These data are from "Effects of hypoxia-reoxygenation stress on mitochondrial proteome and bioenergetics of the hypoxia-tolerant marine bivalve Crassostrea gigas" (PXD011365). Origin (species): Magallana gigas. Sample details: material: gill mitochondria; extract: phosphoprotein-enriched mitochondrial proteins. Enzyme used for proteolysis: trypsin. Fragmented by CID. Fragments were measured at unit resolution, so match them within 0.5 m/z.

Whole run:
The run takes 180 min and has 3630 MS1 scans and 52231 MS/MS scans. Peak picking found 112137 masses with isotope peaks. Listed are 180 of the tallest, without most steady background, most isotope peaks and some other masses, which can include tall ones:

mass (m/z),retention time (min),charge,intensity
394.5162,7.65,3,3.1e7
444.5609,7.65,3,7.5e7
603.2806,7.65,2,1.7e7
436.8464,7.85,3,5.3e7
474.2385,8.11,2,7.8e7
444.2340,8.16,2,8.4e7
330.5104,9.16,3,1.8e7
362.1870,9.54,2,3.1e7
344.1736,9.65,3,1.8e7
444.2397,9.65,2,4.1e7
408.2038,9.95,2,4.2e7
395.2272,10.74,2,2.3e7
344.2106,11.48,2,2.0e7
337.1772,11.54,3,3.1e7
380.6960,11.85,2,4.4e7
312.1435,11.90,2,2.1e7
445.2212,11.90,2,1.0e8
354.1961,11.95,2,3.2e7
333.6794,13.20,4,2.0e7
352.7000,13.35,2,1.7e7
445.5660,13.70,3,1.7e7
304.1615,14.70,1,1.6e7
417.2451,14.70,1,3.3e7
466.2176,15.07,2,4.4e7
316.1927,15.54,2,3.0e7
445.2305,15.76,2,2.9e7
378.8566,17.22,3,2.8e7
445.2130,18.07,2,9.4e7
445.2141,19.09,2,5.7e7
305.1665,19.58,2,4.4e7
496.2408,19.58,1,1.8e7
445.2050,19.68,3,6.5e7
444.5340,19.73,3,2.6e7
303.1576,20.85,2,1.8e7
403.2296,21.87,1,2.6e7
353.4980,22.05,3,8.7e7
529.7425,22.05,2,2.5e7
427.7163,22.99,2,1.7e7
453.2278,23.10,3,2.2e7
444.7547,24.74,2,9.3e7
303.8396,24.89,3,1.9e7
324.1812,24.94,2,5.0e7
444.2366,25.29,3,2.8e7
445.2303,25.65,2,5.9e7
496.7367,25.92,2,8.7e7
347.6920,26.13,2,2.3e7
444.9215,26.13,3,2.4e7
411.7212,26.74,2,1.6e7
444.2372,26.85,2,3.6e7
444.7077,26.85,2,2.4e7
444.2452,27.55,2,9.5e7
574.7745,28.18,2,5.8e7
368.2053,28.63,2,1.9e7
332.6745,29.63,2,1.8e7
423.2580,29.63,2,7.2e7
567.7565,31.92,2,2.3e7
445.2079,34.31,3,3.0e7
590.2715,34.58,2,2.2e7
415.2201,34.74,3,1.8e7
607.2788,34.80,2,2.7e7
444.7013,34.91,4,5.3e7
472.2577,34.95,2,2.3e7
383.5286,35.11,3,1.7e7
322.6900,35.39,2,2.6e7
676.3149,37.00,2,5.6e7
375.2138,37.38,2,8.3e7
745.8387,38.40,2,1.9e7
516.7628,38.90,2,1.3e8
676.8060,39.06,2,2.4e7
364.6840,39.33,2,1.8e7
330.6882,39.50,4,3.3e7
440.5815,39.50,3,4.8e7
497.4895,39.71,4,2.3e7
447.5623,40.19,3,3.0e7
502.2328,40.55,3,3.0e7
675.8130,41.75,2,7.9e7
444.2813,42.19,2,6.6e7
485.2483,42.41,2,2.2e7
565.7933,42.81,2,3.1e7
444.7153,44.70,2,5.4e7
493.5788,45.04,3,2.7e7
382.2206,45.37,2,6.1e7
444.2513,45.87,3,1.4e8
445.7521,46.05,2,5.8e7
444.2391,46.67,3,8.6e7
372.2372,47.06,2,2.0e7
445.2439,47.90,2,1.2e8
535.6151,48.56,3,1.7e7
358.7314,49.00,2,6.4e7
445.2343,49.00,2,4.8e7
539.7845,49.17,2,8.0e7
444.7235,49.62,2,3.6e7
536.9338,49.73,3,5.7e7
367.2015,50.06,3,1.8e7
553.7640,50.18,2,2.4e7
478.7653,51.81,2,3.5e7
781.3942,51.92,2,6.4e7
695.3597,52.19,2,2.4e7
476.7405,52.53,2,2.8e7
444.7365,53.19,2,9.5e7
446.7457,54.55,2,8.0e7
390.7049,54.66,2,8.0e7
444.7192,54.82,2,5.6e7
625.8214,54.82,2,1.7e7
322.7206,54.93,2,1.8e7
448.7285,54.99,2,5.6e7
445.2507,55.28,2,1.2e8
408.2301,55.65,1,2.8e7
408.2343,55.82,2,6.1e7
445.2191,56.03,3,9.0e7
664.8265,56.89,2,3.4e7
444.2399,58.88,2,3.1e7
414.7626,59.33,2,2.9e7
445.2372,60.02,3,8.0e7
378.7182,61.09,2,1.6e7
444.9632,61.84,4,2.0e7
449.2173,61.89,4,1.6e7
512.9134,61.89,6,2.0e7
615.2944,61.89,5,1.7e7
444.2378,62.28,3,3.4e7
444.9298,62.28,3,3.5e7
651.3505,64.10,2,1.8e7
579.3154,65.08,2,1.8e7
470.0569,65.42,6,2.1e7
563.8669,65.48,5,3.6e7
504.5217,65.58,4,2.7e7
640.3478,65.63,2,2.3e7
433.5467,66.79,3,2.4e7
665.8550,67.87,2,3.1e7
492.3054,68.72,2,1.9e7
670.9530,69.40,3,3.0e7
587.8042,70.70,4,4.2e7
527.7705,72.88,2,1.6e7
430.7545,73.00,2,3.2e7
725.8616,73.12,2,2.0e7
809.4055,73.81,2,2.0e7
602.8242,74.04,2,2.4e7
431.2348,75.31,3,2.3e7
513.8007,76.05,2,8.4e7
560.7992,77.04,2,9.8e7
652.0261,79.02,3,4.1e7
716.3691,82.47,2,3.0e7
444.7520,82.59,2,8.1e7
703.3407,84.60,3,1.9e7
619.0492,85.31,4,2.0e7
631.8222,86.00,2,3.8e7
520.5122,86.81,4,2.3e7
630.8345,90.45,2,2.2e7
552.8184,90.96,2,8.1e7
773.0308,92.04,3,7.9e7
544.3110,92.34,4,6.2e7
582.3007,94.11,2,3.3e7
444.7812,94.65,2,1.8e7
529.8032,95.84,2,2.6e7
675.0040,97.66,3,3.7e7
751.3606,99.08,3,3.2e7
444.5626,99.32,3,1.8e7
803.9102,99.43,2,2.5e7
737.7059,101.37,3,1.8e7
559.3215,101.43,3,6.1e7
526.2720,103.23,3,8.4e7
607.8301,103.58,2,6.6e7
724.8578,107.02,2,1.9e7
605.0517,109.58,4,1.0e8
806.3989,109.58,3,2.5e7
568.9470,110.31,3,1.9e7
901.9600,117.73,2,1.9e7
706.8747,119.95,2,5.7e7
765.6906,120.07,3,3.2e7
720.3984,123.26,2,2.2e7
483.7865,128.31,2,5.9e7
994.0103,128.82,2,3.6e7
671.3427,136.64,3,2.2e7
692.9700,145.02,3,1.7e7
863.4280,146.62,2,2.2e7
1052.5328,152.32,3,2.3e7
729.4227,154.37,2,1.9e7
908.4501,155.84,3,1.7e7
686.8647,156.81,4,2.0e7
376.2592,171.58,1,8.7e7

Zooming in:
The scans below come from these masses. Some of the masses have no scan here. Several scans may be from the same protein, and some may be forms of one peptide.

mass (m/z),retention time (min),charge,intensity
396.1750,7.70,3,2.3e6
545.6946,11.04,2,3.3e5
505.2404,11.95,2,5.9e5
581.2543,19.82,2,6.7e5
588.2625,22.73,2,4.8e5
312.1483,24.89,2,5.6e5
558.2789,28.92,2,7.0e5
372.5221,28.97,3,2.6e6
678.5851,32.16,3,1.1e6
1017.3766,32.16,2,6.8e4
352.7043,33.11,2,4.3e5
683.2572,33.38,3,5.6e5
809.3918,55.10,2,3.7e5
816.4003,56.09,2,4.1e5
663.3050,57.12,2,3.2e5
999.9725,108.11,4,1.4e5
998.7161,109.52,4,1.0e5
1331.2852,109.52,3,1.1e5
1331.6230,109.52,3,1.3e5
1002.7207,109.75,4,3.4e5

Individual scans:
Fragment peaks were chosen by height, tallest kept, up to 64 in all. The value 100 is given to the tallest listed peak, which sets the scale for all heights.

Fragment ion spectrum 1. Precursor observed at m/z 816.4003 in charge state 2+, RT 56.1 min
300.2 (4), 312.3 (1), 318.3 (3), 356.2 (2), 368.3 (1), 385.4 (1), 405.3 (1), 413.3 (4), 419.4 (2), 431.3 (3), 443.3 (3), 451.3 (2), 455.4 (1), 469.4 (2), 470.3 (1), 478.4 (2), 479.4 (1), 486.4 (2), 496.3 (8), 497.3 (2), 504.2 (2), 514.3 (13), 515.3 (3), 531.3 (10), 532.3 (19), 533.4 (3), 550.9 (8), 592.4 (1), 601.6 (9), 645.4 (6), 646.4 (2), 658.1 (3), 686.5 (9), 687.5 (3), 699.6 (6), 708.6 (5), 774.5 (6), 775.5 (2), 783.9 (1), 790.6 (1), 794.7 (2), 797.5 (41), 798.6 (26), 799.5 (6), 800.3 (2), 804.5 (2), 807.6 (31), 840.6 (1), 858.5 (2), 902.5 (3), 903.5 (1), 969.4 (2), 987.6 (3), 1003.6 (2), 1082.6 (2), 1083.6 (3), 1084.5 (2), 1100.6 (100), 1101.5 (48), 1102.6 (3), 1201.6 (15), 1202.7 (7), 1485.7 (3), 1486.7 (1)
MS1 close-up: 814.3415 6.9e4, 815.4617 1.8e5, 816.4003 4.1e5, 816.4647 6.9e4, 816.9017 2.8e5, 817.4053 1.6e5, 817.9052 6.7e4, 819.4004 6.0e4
Best match: TDTLTPTQENPC(+71.04)LK (leaning, 70%)
Labelled peaks:
b3-H2O+	300.2
b3+	318.3
b4-H2O+	413.3
b4+	431.3
b5-H2O+ or y4-NH3+	514.3
y4+	531.3
b5+	532.3
b5+ M+1	533.4
y9++	550.9
y10++	601.6
y5+	645.4
y5+ M+1	646.4
y11++	658.1
y12++	708.6
y6+	774.5
y6+ M+1	775.5
prec-H2O++	807.6
b8+	858.5
y7+	902.5
y7+ M+1	903.5
b9-H2O+	969.4
b9+	987.6
y8+	1003.6
y9-H2O+	1082.6
y9+	1100.6
y10+	1201.6
y10+ M+1	1202.7
b13+	1485.7
b13+ M+1	1486.7

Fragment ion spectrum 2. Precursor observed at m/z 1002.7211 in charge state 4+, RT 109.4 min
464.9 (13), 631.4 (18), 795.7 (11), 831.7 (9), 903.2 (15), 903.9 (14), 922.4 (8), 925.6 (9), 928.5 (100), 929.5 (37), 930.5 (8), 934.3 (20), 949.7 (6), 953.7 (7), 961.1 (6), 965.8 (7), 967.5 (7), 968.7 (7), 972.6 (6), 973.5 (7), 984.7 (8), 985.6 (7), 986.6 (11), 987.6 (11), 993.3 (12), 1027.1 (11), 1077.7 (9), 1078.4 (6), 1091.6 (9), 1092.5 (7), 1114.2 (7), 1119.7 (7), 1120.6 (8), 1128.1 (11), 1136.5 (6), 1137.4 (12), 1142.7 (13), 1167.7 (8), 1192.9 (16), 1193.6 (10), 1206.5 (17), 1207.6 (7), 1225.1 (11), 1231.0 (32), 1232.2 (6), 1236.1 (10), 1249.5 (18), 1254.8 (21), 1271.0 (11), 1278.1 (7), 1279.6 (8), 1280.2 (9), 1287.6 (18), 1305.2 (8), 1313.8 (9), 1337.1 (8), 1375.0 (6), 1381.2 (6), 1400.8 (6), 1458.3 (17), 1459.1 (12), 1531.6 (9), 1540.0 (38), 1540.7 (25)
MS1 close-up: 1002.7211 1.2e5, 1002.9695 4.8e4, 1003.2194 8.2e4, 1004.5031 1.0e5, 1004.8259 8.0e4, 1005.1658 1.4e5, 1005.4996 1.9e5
Best match: LGGIIQPNDGNC(+57.02)HLSPDGM(+15.99)YTESSNQDYPSISQVAVK (fairly confident, 90%)
Labelled peaks:
y9++	464.9
y6+	631.4
y8+	831.7
y9+	928.5
y9+ M+1	929.5
b20++	1078.4
y10+	1091.6
y10+ M+1	1092.5
b22++	1193.6
y11+	1206.5
y11+ M+1	1207.6
b27++	1459.1
b28++	1540.7

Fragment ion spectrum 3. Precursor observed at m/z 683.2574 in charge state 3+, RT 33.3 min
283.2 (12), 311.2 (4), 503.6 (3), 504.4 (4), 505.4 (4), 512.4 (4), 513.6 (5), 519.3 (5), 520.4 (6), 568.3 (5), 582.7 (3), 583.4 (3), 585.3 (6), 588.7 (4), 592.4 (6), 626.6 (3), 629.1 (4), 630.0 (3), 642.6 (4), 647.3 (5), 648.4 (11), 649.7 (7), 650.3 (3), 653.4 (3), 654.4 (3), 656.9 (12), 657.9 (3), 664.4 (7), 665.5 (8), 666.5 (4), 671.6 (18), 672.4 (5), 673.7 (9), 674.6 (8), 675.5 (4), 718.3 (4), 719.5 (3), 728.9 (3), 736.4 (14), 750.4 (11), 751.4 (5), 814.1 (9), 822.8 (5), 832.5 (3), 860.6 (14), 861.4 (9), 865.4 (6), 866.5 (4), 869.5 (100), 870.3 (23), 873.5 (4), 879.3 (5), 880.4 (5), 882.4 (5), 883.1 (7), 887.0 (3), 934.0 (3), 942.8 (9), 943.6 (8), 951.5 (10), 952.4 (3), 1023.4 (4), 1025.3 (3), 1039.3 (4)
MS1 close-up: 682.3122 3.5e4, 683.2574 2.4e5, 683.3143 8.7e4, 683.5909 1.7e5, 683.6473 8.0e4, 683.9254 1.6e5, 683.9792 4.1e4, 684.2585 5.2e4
Best match: YFGSHC(+57.02)QEC(+57.02)EGC(+71.04)DQEK (leaning, 75%)
Labelled peaks:
a2+	283.2
b2+	311.2
y4+	519.3
y8++	520.4
y11++	728.9
y6+	750.4
y6+ M+1	751.4
b13-H2O++ or b13-NH3++	814.1
y14-H2O++	860.6
y14++	869.5
y7+	879.3
b15++	951.5
y8+	1039.3

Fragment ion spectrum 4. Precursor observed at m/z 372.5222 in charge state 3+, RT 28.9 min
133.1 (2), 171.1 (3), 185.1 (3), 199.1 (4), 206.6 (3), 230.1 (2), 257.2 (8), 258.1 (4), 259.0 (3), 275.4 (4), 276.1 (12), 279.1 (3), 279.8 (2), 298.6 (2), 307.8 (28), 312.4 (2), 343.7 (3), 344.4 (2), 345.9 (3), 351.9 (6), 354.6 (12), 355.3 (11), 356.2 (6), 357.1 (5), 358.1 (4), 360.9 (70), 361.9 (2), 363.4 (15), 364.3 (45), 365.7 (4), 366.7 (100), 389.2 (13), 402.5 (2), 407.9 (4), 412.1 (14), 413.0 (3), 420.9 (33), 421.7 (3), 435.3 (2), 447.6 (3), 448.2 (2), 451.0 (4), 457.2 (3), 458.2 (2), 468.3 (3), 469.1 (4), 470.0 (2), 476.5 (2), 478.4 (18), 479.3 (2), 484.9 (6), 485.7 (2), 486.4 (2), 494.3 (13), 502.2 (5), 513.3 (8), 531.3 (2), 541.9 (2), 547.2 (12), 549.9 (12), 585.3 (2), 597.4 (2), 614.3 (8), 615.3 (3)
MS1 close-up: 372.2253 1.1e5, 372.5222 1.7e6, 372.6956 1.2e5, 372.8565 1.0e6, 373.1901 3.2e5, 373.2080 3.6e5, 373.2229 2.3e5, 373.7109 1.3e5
Best match: C(+57.02)DLLTTHQK (confident, 99%)
Labelled peaks:
b2+	276.1
y5++	307.8
y6-H2O++	355.3
a3+	360.9
y6++	364.3
prec-H2O+++	366.7
b3+	389.2
y7++	420.9
y8++	478.4
b4+	502.2
y4+	513.3
y5+	614.3
y5+ M+1	615.3

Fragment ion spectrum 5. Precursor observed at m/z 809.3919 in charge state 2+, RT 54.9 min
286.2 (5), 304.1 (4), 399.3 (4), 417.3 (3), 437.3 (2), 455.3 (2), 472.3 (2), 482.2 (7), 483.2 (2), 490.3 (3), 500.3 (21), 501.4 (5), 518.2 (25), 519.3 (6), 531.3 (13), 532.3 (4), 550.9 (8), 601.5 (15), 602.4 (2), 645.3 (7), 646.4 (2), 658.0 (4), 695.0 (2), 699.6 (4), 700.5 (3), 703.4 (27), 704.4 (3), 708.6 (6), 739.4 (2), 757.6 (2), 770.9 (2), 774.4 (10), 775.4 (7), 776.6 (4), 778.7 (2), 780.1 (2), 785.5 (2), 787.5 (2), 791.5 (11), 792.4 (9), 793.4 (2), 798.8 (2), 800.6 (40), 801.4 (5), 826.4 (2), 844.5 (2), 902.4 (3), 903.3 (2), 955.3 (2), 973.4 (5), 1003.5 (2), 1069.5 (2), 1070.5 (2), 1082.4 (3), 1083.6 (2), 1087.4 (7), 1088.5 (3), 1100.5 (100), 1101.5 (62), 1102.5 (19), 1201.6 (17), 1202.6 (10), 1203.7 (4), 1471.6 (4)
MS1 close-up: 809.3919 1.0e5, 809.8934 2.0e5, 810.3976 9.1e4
Best match: SDTLTPTQENPC(+71.04)LK (leaning, 70%)
Labelled peaks:
b3-H2O+	286.2
b3+	304.1
a5+	490.3
b5-H2O+	500.3
b5-H2O+ M+1	501.4
b5+	518.2
b5+ M+1	519.3
y4+	531.3
y4+ M+1	532.3
y9++	550.9
y10++	601.5
y5+	645.3
y5+ M+1	646.4
y11++	658.0
y12++	708.6
y6+	774.4
prec-H2O++	800.6
b8-H2O+	826.4
b8+	844.5
y7+	902.4
y7+ M+1	903.3
b9-H2O+	955.3
b9+	973.4
y8+	1003.5
b10-H2O+	1069.5
b10-NH3+	1070.5
b10+	1087.4
b10+ M+1	1088.5
y9+	1100.5
y9+ M+1	1101.5
y10+	1201.6
y10+ M+1	1202.6
b13+	1471.6

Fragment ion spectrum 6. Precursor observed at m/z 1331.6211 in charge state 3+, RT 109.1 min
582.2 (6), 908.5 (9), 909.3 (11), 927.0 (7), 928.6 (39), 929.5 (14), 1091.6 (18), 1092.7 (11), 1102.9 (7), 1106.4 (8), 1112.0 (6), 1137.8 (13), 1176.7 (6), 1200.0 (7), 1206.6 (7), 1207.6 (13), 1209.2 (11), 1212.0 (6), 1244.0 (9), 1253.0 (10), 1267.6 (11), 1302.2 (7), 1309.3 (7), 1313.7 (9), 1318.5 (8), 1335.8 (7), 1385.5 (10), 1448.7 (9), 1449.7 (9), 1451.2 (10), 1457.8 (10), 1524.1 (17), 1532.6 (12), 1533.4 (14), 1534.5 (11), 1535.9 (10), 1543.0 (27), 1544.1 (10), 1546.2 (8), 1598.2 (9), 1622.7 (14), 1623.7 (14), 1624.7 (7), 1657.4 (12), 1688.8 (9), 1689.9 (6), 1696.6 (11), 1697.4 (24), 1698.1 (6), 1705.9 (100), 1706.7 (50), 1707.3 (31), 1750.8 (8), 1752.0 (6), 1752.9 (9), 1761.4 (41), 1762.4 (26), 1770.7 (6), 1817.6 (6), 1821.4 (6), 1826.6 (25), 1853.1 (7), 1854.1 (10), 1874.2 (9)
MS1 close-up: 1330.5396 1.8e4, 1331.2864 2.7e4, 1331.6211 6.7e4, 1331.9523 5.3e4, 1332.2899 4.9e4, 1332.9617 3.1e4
Best match: LGGIIQPNDGNC(+57.02)HLSPDGMYTESSNQDYPSISQVAVK as its M+1 isotope (leaning, 70%) / LGGIIQPNDGNC(+57.02)HLSPDGMYTESSNQDYPSISQ(+0.98)VAVK (doubtful, 5%) / LGGIIQPNDGNC(+57.02)HLSPDGMYTESSNQ(+0.98)DYPSISQVAVK (doubtful, 5%)
Labelled peaks under the best match:
b6+	582.2
b9+	908.5
y17++	927.0
y9+	928.6
y9+ M+1	929.5
y10+	1091.6
y10+ M+1	1092.7
y20++	1102.9
b21-H2O++	1112.0
y31+++	1137.8
b22-H2O++	1176.7
y11+	1206.6
y13+	1448.7
y13+ M+1	1449.7
b27++	1451.2
b28-NH3++ or b28-H2O++	1524.1
b28++	1532.6
y14+	1535.9
y28++	1543.0
y15+	1622.7
y15+ M+1	1623.7
y30++	1657.4
y31++	1705.9
b17-H2O+	1770.7
y33++	1826.6
y17+	1853.1
y17+ M+1	1854.1
b35++ or y34-H2O++	1874.2

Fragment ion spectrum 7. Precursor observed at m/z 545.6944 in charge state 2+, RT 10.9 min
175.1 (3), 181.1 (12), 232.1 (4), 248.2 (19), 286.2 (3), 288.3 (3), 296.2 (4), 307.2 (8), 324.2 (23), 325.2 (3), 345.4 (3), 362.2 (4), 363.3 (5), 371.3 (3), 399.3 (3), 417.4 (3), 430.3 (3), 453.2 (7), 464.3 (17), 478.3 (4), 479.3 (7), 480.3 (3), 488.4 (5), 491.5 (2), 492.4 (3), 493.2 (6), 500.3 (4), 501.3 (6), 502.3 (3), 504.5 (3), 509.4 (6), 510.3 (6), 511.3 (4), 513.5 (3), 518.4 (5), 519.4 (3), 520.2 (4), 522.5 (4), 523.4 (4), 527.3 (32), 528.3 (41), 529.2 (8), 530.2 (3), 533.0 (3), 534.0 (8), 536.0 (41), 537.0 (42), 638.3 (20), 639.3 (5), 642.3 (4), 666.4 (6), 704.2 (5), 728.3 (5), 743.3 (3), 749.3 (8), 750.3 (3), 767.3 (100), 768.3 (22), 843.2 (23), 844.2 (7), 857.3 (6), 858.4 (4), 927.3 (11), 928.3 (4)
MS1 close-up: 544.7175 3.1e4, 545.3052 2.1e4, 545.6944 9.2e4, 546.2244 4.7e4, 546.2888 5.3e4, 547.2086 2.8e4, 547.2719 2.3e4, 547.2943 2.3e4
Best match: YC(+57.02)EC(+57.02)DDTK (confident, 99%)
Labelled peaks:
y2+	248.2
a2+	296.2
b2+	324.2
y3+	363.3
b3+	453.2
y7++	464.3
y4+	478.3
prec-H2O++	537.0
y5+	638.3
y5+ M+1	639.3
b5+	728.3
y6-H2O+	749.3
y6+	767.3
y6+ M+1	768.3
b6+	843.2
b6+ M+1	844.2
y7+	927.3
y7+ M+1	928.3

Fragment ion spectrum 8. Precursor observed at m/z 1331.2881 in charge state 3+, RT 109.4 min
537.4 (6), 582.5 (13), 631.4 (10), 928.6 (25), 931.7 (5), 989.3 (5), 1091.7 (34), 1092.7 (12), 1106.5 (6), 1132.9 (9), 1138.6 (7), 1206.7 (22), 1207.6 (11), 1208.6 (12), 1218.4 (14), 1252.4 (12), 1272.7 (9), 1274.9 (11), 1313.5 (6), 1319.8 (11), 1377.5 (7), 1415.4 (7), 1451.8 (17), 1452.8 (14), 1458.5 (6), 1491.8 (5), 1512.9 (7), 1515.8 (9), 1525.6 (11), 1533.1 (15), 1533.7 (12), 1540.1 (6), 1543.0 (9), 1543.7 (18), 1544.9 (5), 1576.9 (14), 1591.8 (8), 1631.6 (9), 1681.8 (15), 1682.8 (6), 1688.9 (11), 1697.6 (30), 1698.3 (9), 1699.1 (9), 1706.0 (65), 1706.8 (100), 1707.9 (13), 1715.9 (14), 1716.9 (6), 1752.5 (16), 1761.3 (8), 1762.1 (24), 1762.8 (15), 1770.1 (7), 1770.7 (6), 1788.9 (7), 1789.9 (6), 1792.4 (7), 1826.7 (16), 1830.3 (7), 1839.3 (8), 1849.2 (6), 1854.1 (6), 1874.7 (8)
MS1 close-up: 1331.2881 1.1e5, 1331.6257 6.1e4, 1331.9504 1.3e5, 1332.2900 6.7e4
Against scan 2, this peptide measures about 16.01 Da lighter. The peaks in common include that scan's y6+, y9+, y10+ and y11+. Shifted by that mass, divided by the ion's charge: scan 2's b28++ to 1533.1.
Best match: LGGIIQPNDGNC(+57.02)HLSPDGMYTESSNQDYPSISQVAVK (fairly confident, 90%)
Labelled peaks:
b6+	582.5
y6+	631.4
y9+	928.6
y10+	1091.7
y10+ M+1	1092.7
y11+	1206.7
y11+ M+1	1207.6
y22++	1208.6
y23++	1252.4
b24++	1272.7
y35+++	1274.9
y25++	1377.5
b28++	1533.1
y28-H2O++	1533.7
y28++	1543.0
b15+	1576.9
y31++	1706.0
b32-H2O++	1715.9
y32++	1770.1
y33++	1826.7

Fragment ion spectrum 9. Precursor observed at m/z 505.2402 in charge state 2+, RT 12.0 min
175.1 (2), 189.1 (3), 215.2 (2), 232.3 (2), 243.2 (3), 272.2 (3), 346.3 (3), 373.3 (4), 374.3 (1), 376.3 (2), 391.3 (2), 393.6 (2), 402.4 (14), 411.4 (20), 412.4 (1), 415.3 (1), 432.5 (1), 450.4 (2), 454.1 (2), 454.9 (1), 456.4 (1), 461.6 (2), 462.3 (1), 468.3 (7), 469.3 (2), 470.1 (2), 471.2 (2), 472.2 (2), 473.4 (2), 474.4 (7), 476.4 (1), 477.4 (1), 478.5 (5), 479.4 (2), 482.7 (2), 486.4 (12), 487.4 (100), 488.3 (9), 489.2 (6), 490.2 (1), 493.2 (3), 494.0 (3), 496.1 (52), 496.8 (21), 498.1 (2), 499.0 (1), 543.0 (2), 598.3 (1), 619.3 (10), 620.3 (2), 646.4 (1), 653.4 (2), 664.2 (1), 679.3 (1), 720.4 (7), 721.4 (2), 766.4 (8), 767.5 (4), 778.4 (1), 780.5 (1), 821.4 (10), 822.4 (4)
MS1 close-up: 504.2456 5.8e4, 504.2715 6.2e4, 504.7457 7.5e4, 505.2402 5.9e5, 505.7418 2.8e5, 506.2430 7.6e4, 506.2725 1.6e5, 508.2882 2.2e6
Best match: STTTLC(+57.02)NGR (confident, 99%)
Labelled peaks:
b2+	189.1
y2-NH3+	215.2
b3-H2O+	272.2
y3+	346.3
b4-H2O+	373.3
b4-H2O+ M+1	374.3
b4+	391.3
y7-H2O++	402.4
y7++	411.4
b5-H2O+	486.4
prec-H2O++	496.1
y5+	619.3
y5+ M+1	620.3
y6+	720.4
y6+ M+1	721.4
y7+	821.4
y7+ M+1	822.4

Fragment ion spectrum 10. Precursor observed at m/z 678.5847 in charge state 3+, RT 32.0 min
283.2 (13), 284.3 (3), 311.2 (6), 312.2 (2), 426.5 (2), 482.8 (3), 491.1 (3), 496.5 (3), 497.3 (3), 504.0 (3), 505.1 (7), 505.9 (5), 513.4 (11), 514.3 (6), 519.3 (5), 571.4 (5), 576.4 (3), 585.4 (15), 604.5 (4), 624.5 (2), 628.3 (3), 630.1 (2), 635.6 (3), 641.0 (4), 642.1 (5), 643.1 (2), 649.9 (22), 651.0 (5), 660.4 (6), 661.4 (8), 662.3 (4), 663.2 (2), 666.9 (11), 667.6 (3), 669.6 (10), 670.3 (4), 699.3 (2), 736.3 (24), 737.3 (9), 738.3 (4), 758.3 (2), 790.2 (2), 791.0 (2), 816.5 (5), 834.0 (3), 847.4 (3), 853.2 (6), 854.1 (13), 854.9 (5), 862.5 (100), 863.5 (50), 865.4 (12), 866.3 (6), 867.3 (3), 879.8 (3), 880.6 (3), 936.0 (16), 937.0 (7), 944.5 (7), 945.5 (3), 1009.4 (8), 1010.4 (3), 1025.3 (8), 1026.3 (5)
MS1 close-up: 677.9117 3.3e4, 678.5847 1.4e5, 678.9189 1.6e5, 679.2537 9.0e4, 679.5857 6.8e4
Best match: YFGSHC(+57.02)QEC(+57.02)EGC(+57.02)DQEK (confident, 99%)
Labelled peaks:
a2+	283.2
b2+	311.2
y8++	513.4
y4+	519.3
b9++	585.4
b10++	649.9
b11-H2O++	669.6
y6+	736.3
y6+ M+1	737.3
b12++	758.3
y13++	834.0
y7-H2O+	847.4
y14++	862.5
y7+	865.4
y7+ M+1	866.3
y15++	936.0
b15++	944.5
b8+	1009.4
b8+ M+1	1010.4

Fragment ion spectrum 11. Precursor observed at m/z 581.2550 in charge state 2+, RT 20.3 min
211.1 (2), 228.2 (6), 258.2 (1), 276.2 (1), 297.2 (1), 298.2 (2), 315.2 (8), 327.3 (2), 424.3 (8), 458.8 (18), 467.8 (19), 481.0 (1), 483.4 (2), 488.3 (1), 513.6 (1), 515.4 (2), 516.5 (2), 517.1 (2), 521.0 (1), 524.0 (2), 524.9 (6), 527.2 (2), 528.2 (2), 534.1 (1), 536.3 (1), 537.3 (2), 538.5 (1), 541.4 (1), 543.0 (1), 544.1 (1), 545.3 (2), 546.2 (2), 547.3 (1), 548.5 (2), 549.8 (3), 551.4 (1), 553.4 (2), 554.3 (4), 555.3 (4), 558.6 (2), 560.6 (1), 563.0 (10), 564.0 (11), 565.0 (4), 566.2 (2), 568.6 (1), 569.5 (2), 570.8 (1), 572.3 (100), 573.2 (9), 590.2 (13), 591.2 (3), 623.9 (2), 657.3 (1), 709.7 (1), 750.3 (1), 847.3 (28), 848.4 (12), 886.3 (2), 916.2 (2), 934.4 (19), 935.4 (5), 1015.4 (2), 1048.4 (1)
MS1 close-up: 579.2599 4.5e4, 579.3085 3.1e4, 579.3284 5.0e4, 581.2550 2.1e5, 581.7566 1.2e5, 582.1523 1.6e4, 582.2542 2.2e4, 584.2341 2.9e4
Best match: INSPC(+57.02)PGC(+57.02)EK (confident, 99%)
Labelled peaks:
b2+	228.2
b3+	315.2
y7++	424.3
y8-H2O++	458.8
y8++	467.8
y9++	524.9
b5-H2O+	554.3
prec-H2O++	572.3
y5+	590.2
y5+ M+1	591.2
y7+	847.3
y7+ M+1	848.4
y8+	934.4
y8+ M+1	935.4

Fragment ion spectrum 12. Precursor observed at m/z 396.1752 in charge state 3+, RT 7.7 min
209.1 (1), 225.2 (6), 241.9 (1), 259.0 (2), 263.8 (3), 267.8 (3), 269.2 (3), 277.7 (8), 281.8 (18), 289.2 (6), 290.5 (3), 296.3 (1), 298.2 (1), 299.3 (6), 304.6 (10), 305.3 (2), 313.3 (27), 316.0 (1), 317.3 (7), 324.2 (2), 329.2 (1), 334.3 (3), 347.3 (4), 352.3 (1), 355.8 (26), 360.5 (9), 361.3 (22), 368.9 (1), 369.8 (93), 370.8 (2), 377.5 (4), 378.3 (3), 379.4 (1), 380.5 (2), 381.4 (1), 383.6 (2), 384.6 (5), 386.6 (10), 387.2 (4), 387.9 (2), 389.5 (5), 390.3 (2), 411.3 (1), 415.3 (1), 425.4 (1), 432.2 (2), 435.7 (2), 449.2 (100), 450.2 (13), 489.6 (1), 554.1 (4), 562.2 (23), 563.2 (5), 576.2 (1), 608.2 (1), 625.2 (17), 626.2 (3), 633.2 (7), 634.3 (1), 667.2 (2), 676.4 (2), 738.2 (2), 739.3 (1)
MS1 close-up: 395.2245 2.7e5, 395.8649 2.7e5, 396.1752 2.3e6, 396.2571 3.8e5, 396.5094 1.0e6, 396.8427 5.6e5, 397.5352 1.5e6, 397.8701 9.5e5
Best match: AHQGC(+57.02)ALC(+57.02)NR (fairly confident, 90%)
Labelled peaks:
y3++	225.2
b5++	277.7
y4++	281.8
y2+	289.2
b6-NH3++ or b6-H2O++	304.6
b6++	313.3
y5++	317.3
b7++	369.8
y3+	449.2
y3+ M+1	450.2
b5+	554.1
y4+	562.2
y4+ M+1	563.2
b6+	625.2
b6+ M+1	626.2
y5+	633.2
y5+ M+1	634.3
b7+	738.2
b7+ M+1	739.3

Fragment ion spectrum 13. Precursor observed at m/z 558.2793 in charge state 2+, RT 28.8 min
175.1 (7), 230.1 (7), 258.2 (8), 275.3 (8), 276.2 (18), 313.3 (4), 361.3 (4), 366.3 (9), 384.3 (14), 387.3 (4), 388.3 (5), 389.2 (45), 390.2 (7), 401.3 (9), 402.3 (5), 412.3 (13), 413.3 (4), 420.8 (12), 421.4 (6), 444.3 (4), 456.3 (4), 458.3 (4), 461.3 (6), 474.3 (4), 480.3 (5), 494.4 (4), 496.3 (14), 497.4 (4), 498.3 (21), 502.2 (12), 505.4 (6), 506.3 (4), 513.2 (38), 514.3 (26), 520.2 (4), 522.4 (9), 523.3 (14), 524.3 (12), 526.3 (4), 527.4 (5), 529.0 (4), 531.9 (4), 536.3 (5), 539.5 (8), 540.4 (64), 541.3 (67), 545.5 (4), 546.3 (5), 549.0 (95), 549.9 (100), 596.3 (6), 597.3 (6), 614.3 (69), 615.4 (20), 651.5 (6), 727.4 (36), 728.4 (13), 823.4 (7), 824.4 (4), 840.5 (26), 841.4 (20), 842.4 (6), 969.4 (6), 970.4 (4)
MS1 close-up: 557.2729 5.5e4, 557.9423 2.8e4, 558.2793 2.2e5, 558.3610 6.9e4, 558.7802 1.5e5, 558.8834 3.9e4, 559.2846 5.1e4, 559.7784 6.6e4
Same neutral mass as scan 4, in a different charge state and at about the same time. Recurring here: scan 4's b2+, b3+, b4+, y4+, y5+ and y7++.
Best match: C(+57.02)DLLTTHQK (confident, 99%)
Labelled peaks:
y2+	275.3
b2+	276.2
a3+	361.3
b3+	389.2
b3+ M+1	390.2
y3+	412.3
y3+ M+1	413.3
y7++	420.8
a4+	474.3
y4-NH3+	496.3
y4-NH3+ M+1	497.4
b4+	502.2
y4+	513.2
prec-H2O++	549.0
y5-H2O+	596.3
y5-NH3+	597.3
y5+	614.3
y5+ M+1	615.4
y6+	727.4
y6+ M+1	728.4
b7-H2O+	823.4
b7-H2O+ M+1	824.4
y7+	840.5
b7+	841.4
b7+ M+1	842.4
b8+	969.4
b8+ M+1	970.4

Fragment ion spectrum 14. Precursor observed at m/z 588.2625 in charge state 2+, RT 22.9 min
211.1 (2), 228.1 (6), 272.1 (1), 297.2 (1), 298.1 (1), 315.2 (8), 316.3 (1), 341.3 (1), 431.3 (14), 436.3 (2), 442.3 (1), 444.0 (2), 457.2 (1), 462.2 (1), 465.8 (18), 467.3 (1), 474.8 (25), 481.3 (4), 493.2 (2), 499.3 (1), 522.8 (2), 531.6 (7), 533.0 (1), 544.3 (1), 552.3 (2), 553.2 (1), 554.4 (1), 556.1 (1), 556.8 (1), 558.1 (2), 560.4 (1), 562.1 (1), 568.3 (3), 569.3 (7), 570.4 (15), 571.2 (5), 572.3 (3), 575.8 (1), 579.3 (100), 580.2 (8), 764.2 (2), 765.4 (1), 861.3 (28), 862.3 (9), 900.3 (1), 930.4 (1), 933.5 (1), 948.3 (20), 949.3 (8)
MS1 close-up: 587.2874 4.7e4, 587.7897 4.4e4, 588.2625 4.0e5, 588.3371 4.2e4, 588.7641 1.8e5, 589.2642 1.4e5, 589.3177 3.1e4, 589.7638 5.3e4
Relative to scan 11, this peptide measures about 14.02 Da heavier. Recurring here: scan 11's b2+ and b3+. Shifted by that mass, divided by the ion's charge: that scan's y7+ to 861.3, y7++ to 431.3, y8+ to 948.3, y8++ to 474.8, y9++ to 531.6.
Best match: INSPC(+71.04)PGC(+57.02)EK (leaning, 75%)
Labelled peaks:
b2+	228.1
b3+	315.2
y7++	431.3
y8-H2O++	465.8
y8++	474.8
y9-H2O++	522.8
y9++	531.6
b5-H2O+	568.3
b5-NH3+	569.3
prec-H2O++	579.3
y7+	861.3
y7+ M+1	862.3
y8+	948.3
y8+ M+1	949.3

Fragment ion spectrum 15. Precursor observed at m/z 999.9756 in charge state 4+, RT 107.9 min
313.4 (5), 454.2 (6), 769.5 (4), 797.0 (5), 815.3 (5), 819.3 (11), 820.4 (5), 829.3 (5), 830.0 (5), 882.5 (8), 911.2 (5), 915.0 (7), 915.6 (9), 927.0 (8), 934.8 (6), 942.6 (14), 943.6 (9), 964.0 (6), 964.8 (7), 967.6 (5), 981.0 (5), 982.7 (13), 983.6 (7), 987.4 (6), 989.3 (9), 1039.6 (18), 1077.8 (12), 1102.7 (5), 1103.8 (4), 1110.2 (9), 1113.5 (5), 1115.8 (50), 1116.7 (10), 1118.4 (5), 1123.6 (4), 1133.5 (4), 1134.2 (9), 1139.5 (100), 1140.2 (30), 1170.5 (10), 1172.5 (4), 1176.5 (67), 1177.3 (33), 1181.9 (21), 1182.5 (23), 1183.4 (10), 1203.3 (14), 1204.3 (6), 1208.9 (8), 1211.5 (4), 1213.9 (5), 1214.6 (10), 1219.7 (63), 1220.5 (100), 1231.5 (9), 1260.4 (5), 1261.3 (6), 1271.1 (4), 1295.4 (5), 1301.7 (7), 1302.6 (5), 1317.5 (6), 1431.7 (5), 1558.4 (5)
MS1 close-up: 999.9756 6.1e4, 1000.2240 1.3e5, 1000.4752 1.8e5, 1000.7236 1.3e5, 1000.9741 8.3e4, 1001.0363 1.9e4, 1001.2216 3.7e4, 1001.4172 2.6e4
Best match: LGGILQANDGNC(+71.04)HLDSNGMYTDSSNKDYPSLSQIAVK (leaning, 65%)
Labelled peaks:
b5+	454.2
y15++	819.3
b9+	882.5
y17++	927.0
y9+	942.6
y9+ M+1	943.6
y28+++	1039.6
y29+++	1077.8
y20++	1102.7
y30+++	1115.8
b21++	1123.6
y31+++	1139.5
y32+++	1181.9
y22++	1203.3
y33+++	1219.7
y11+	1220.5
y36+++	1295.4
y28++	1558.4

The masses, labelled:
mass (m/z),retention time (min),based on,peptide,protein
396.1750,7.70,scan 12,AHQGC(+57.02)ALC(+57.02)NR,Integrin beta (A0A8W8M579)
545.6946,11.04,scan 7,YC(+57.02)EC(+57.02)DDTK,Integrin beta (A0A8W8M579)
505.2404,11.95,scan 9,STTTLC(+57.02)NGR,Integrin beta (A0A8W8M579)
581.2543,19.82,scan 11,INSPC(+57.02)PGC(+57.02)EK,Integrin beta (A0A8W8M579)
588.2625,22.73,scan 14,INSPC(+71.04)PGC(+57.02)EK (uncertain),"Integrin beta (A0A8W8M579), if the peptide is right"
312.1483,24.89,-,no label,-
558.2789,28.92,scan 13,C(+57.02)DLLTTHQK,Integrin beta (A0A8W8M579)
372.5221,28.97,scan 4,C(+57.02)DLLTTHQK,Integrin beta (A0A8W8M579)
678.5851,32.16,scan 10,YFGSHC(+57.02)QEC(+57.02)EGC(+57.02)DQEK,Integrin beta (A0A8W8M579)
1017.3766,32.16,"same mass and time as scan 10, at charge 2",YFGSHC(+57.02)QEC(+57.02)EGC(+57.02)DQEK,Integrin beta (A0A8W8M579)
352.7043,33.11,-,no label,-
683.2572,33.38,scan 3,YFGSHC(+57.02)QEC(+57.02)EGC(+71.04)DQEK (uncertain),"Integrin beta (A0A8W8M579), if the peptide is right"
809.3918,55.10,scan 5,SDTLTPTQENPC(+71.04)LK (uncertain),"a variant or close relative of Integrin beta (A0A8W8M579), if the peptide is right"
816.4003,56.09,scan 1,TDTLTPTQENPC(+71.04)LK (uncertain),"Integrin beta (A0A8W8M579), if the peptide is right"
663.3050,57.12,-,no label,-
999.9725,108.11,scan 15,LGGILQANDGNC(+71.04)HLDSNGMYTDSSNKDYPSLSQIAVK (uncertain),"Integrin beta (A0A8W8M579), if the peptide is right"
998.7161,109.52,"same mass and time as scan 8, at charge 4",LGGIIQPNDGNC(+57.02)HLSPDGMYTESSNQDYPSISQVAVK,Integrin beta (A0A8W8M579)
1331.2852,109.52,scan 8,LGGIIQPNDGNC(+57.02)HLSPDGMYTESSNQDYPSISQVAVK,Integrin beta (A0A8W8M579)
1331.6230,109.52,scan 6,LGGIIQPNDGNC(+57.02)HLSPDGMYTESSNQDYPSISQVAVK as its M+1 isotope (modification uncertain),Integrin beta (A0A8W8M579)
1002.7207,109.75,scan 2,LGGIIQPNDGNC(+57.02)HLSPDGM(+15.99)YTESSNQDYPSISQVAVK,Integrin beta (A0A8W8M579)

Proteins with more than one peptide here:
- Scans 2, 4, 6, 7, 8, 9, 10, 11, 12 and 13: 7 peptides of Integrin beta (A0A8W8M579, Magallana gigas). These scans cover residues 262-270, 295-302, 369-384, 387-396, 637-645, 772-781 and 857-893 of its 1362 residues. Scans 1, 3, 5, 14 and 15 may belong here too.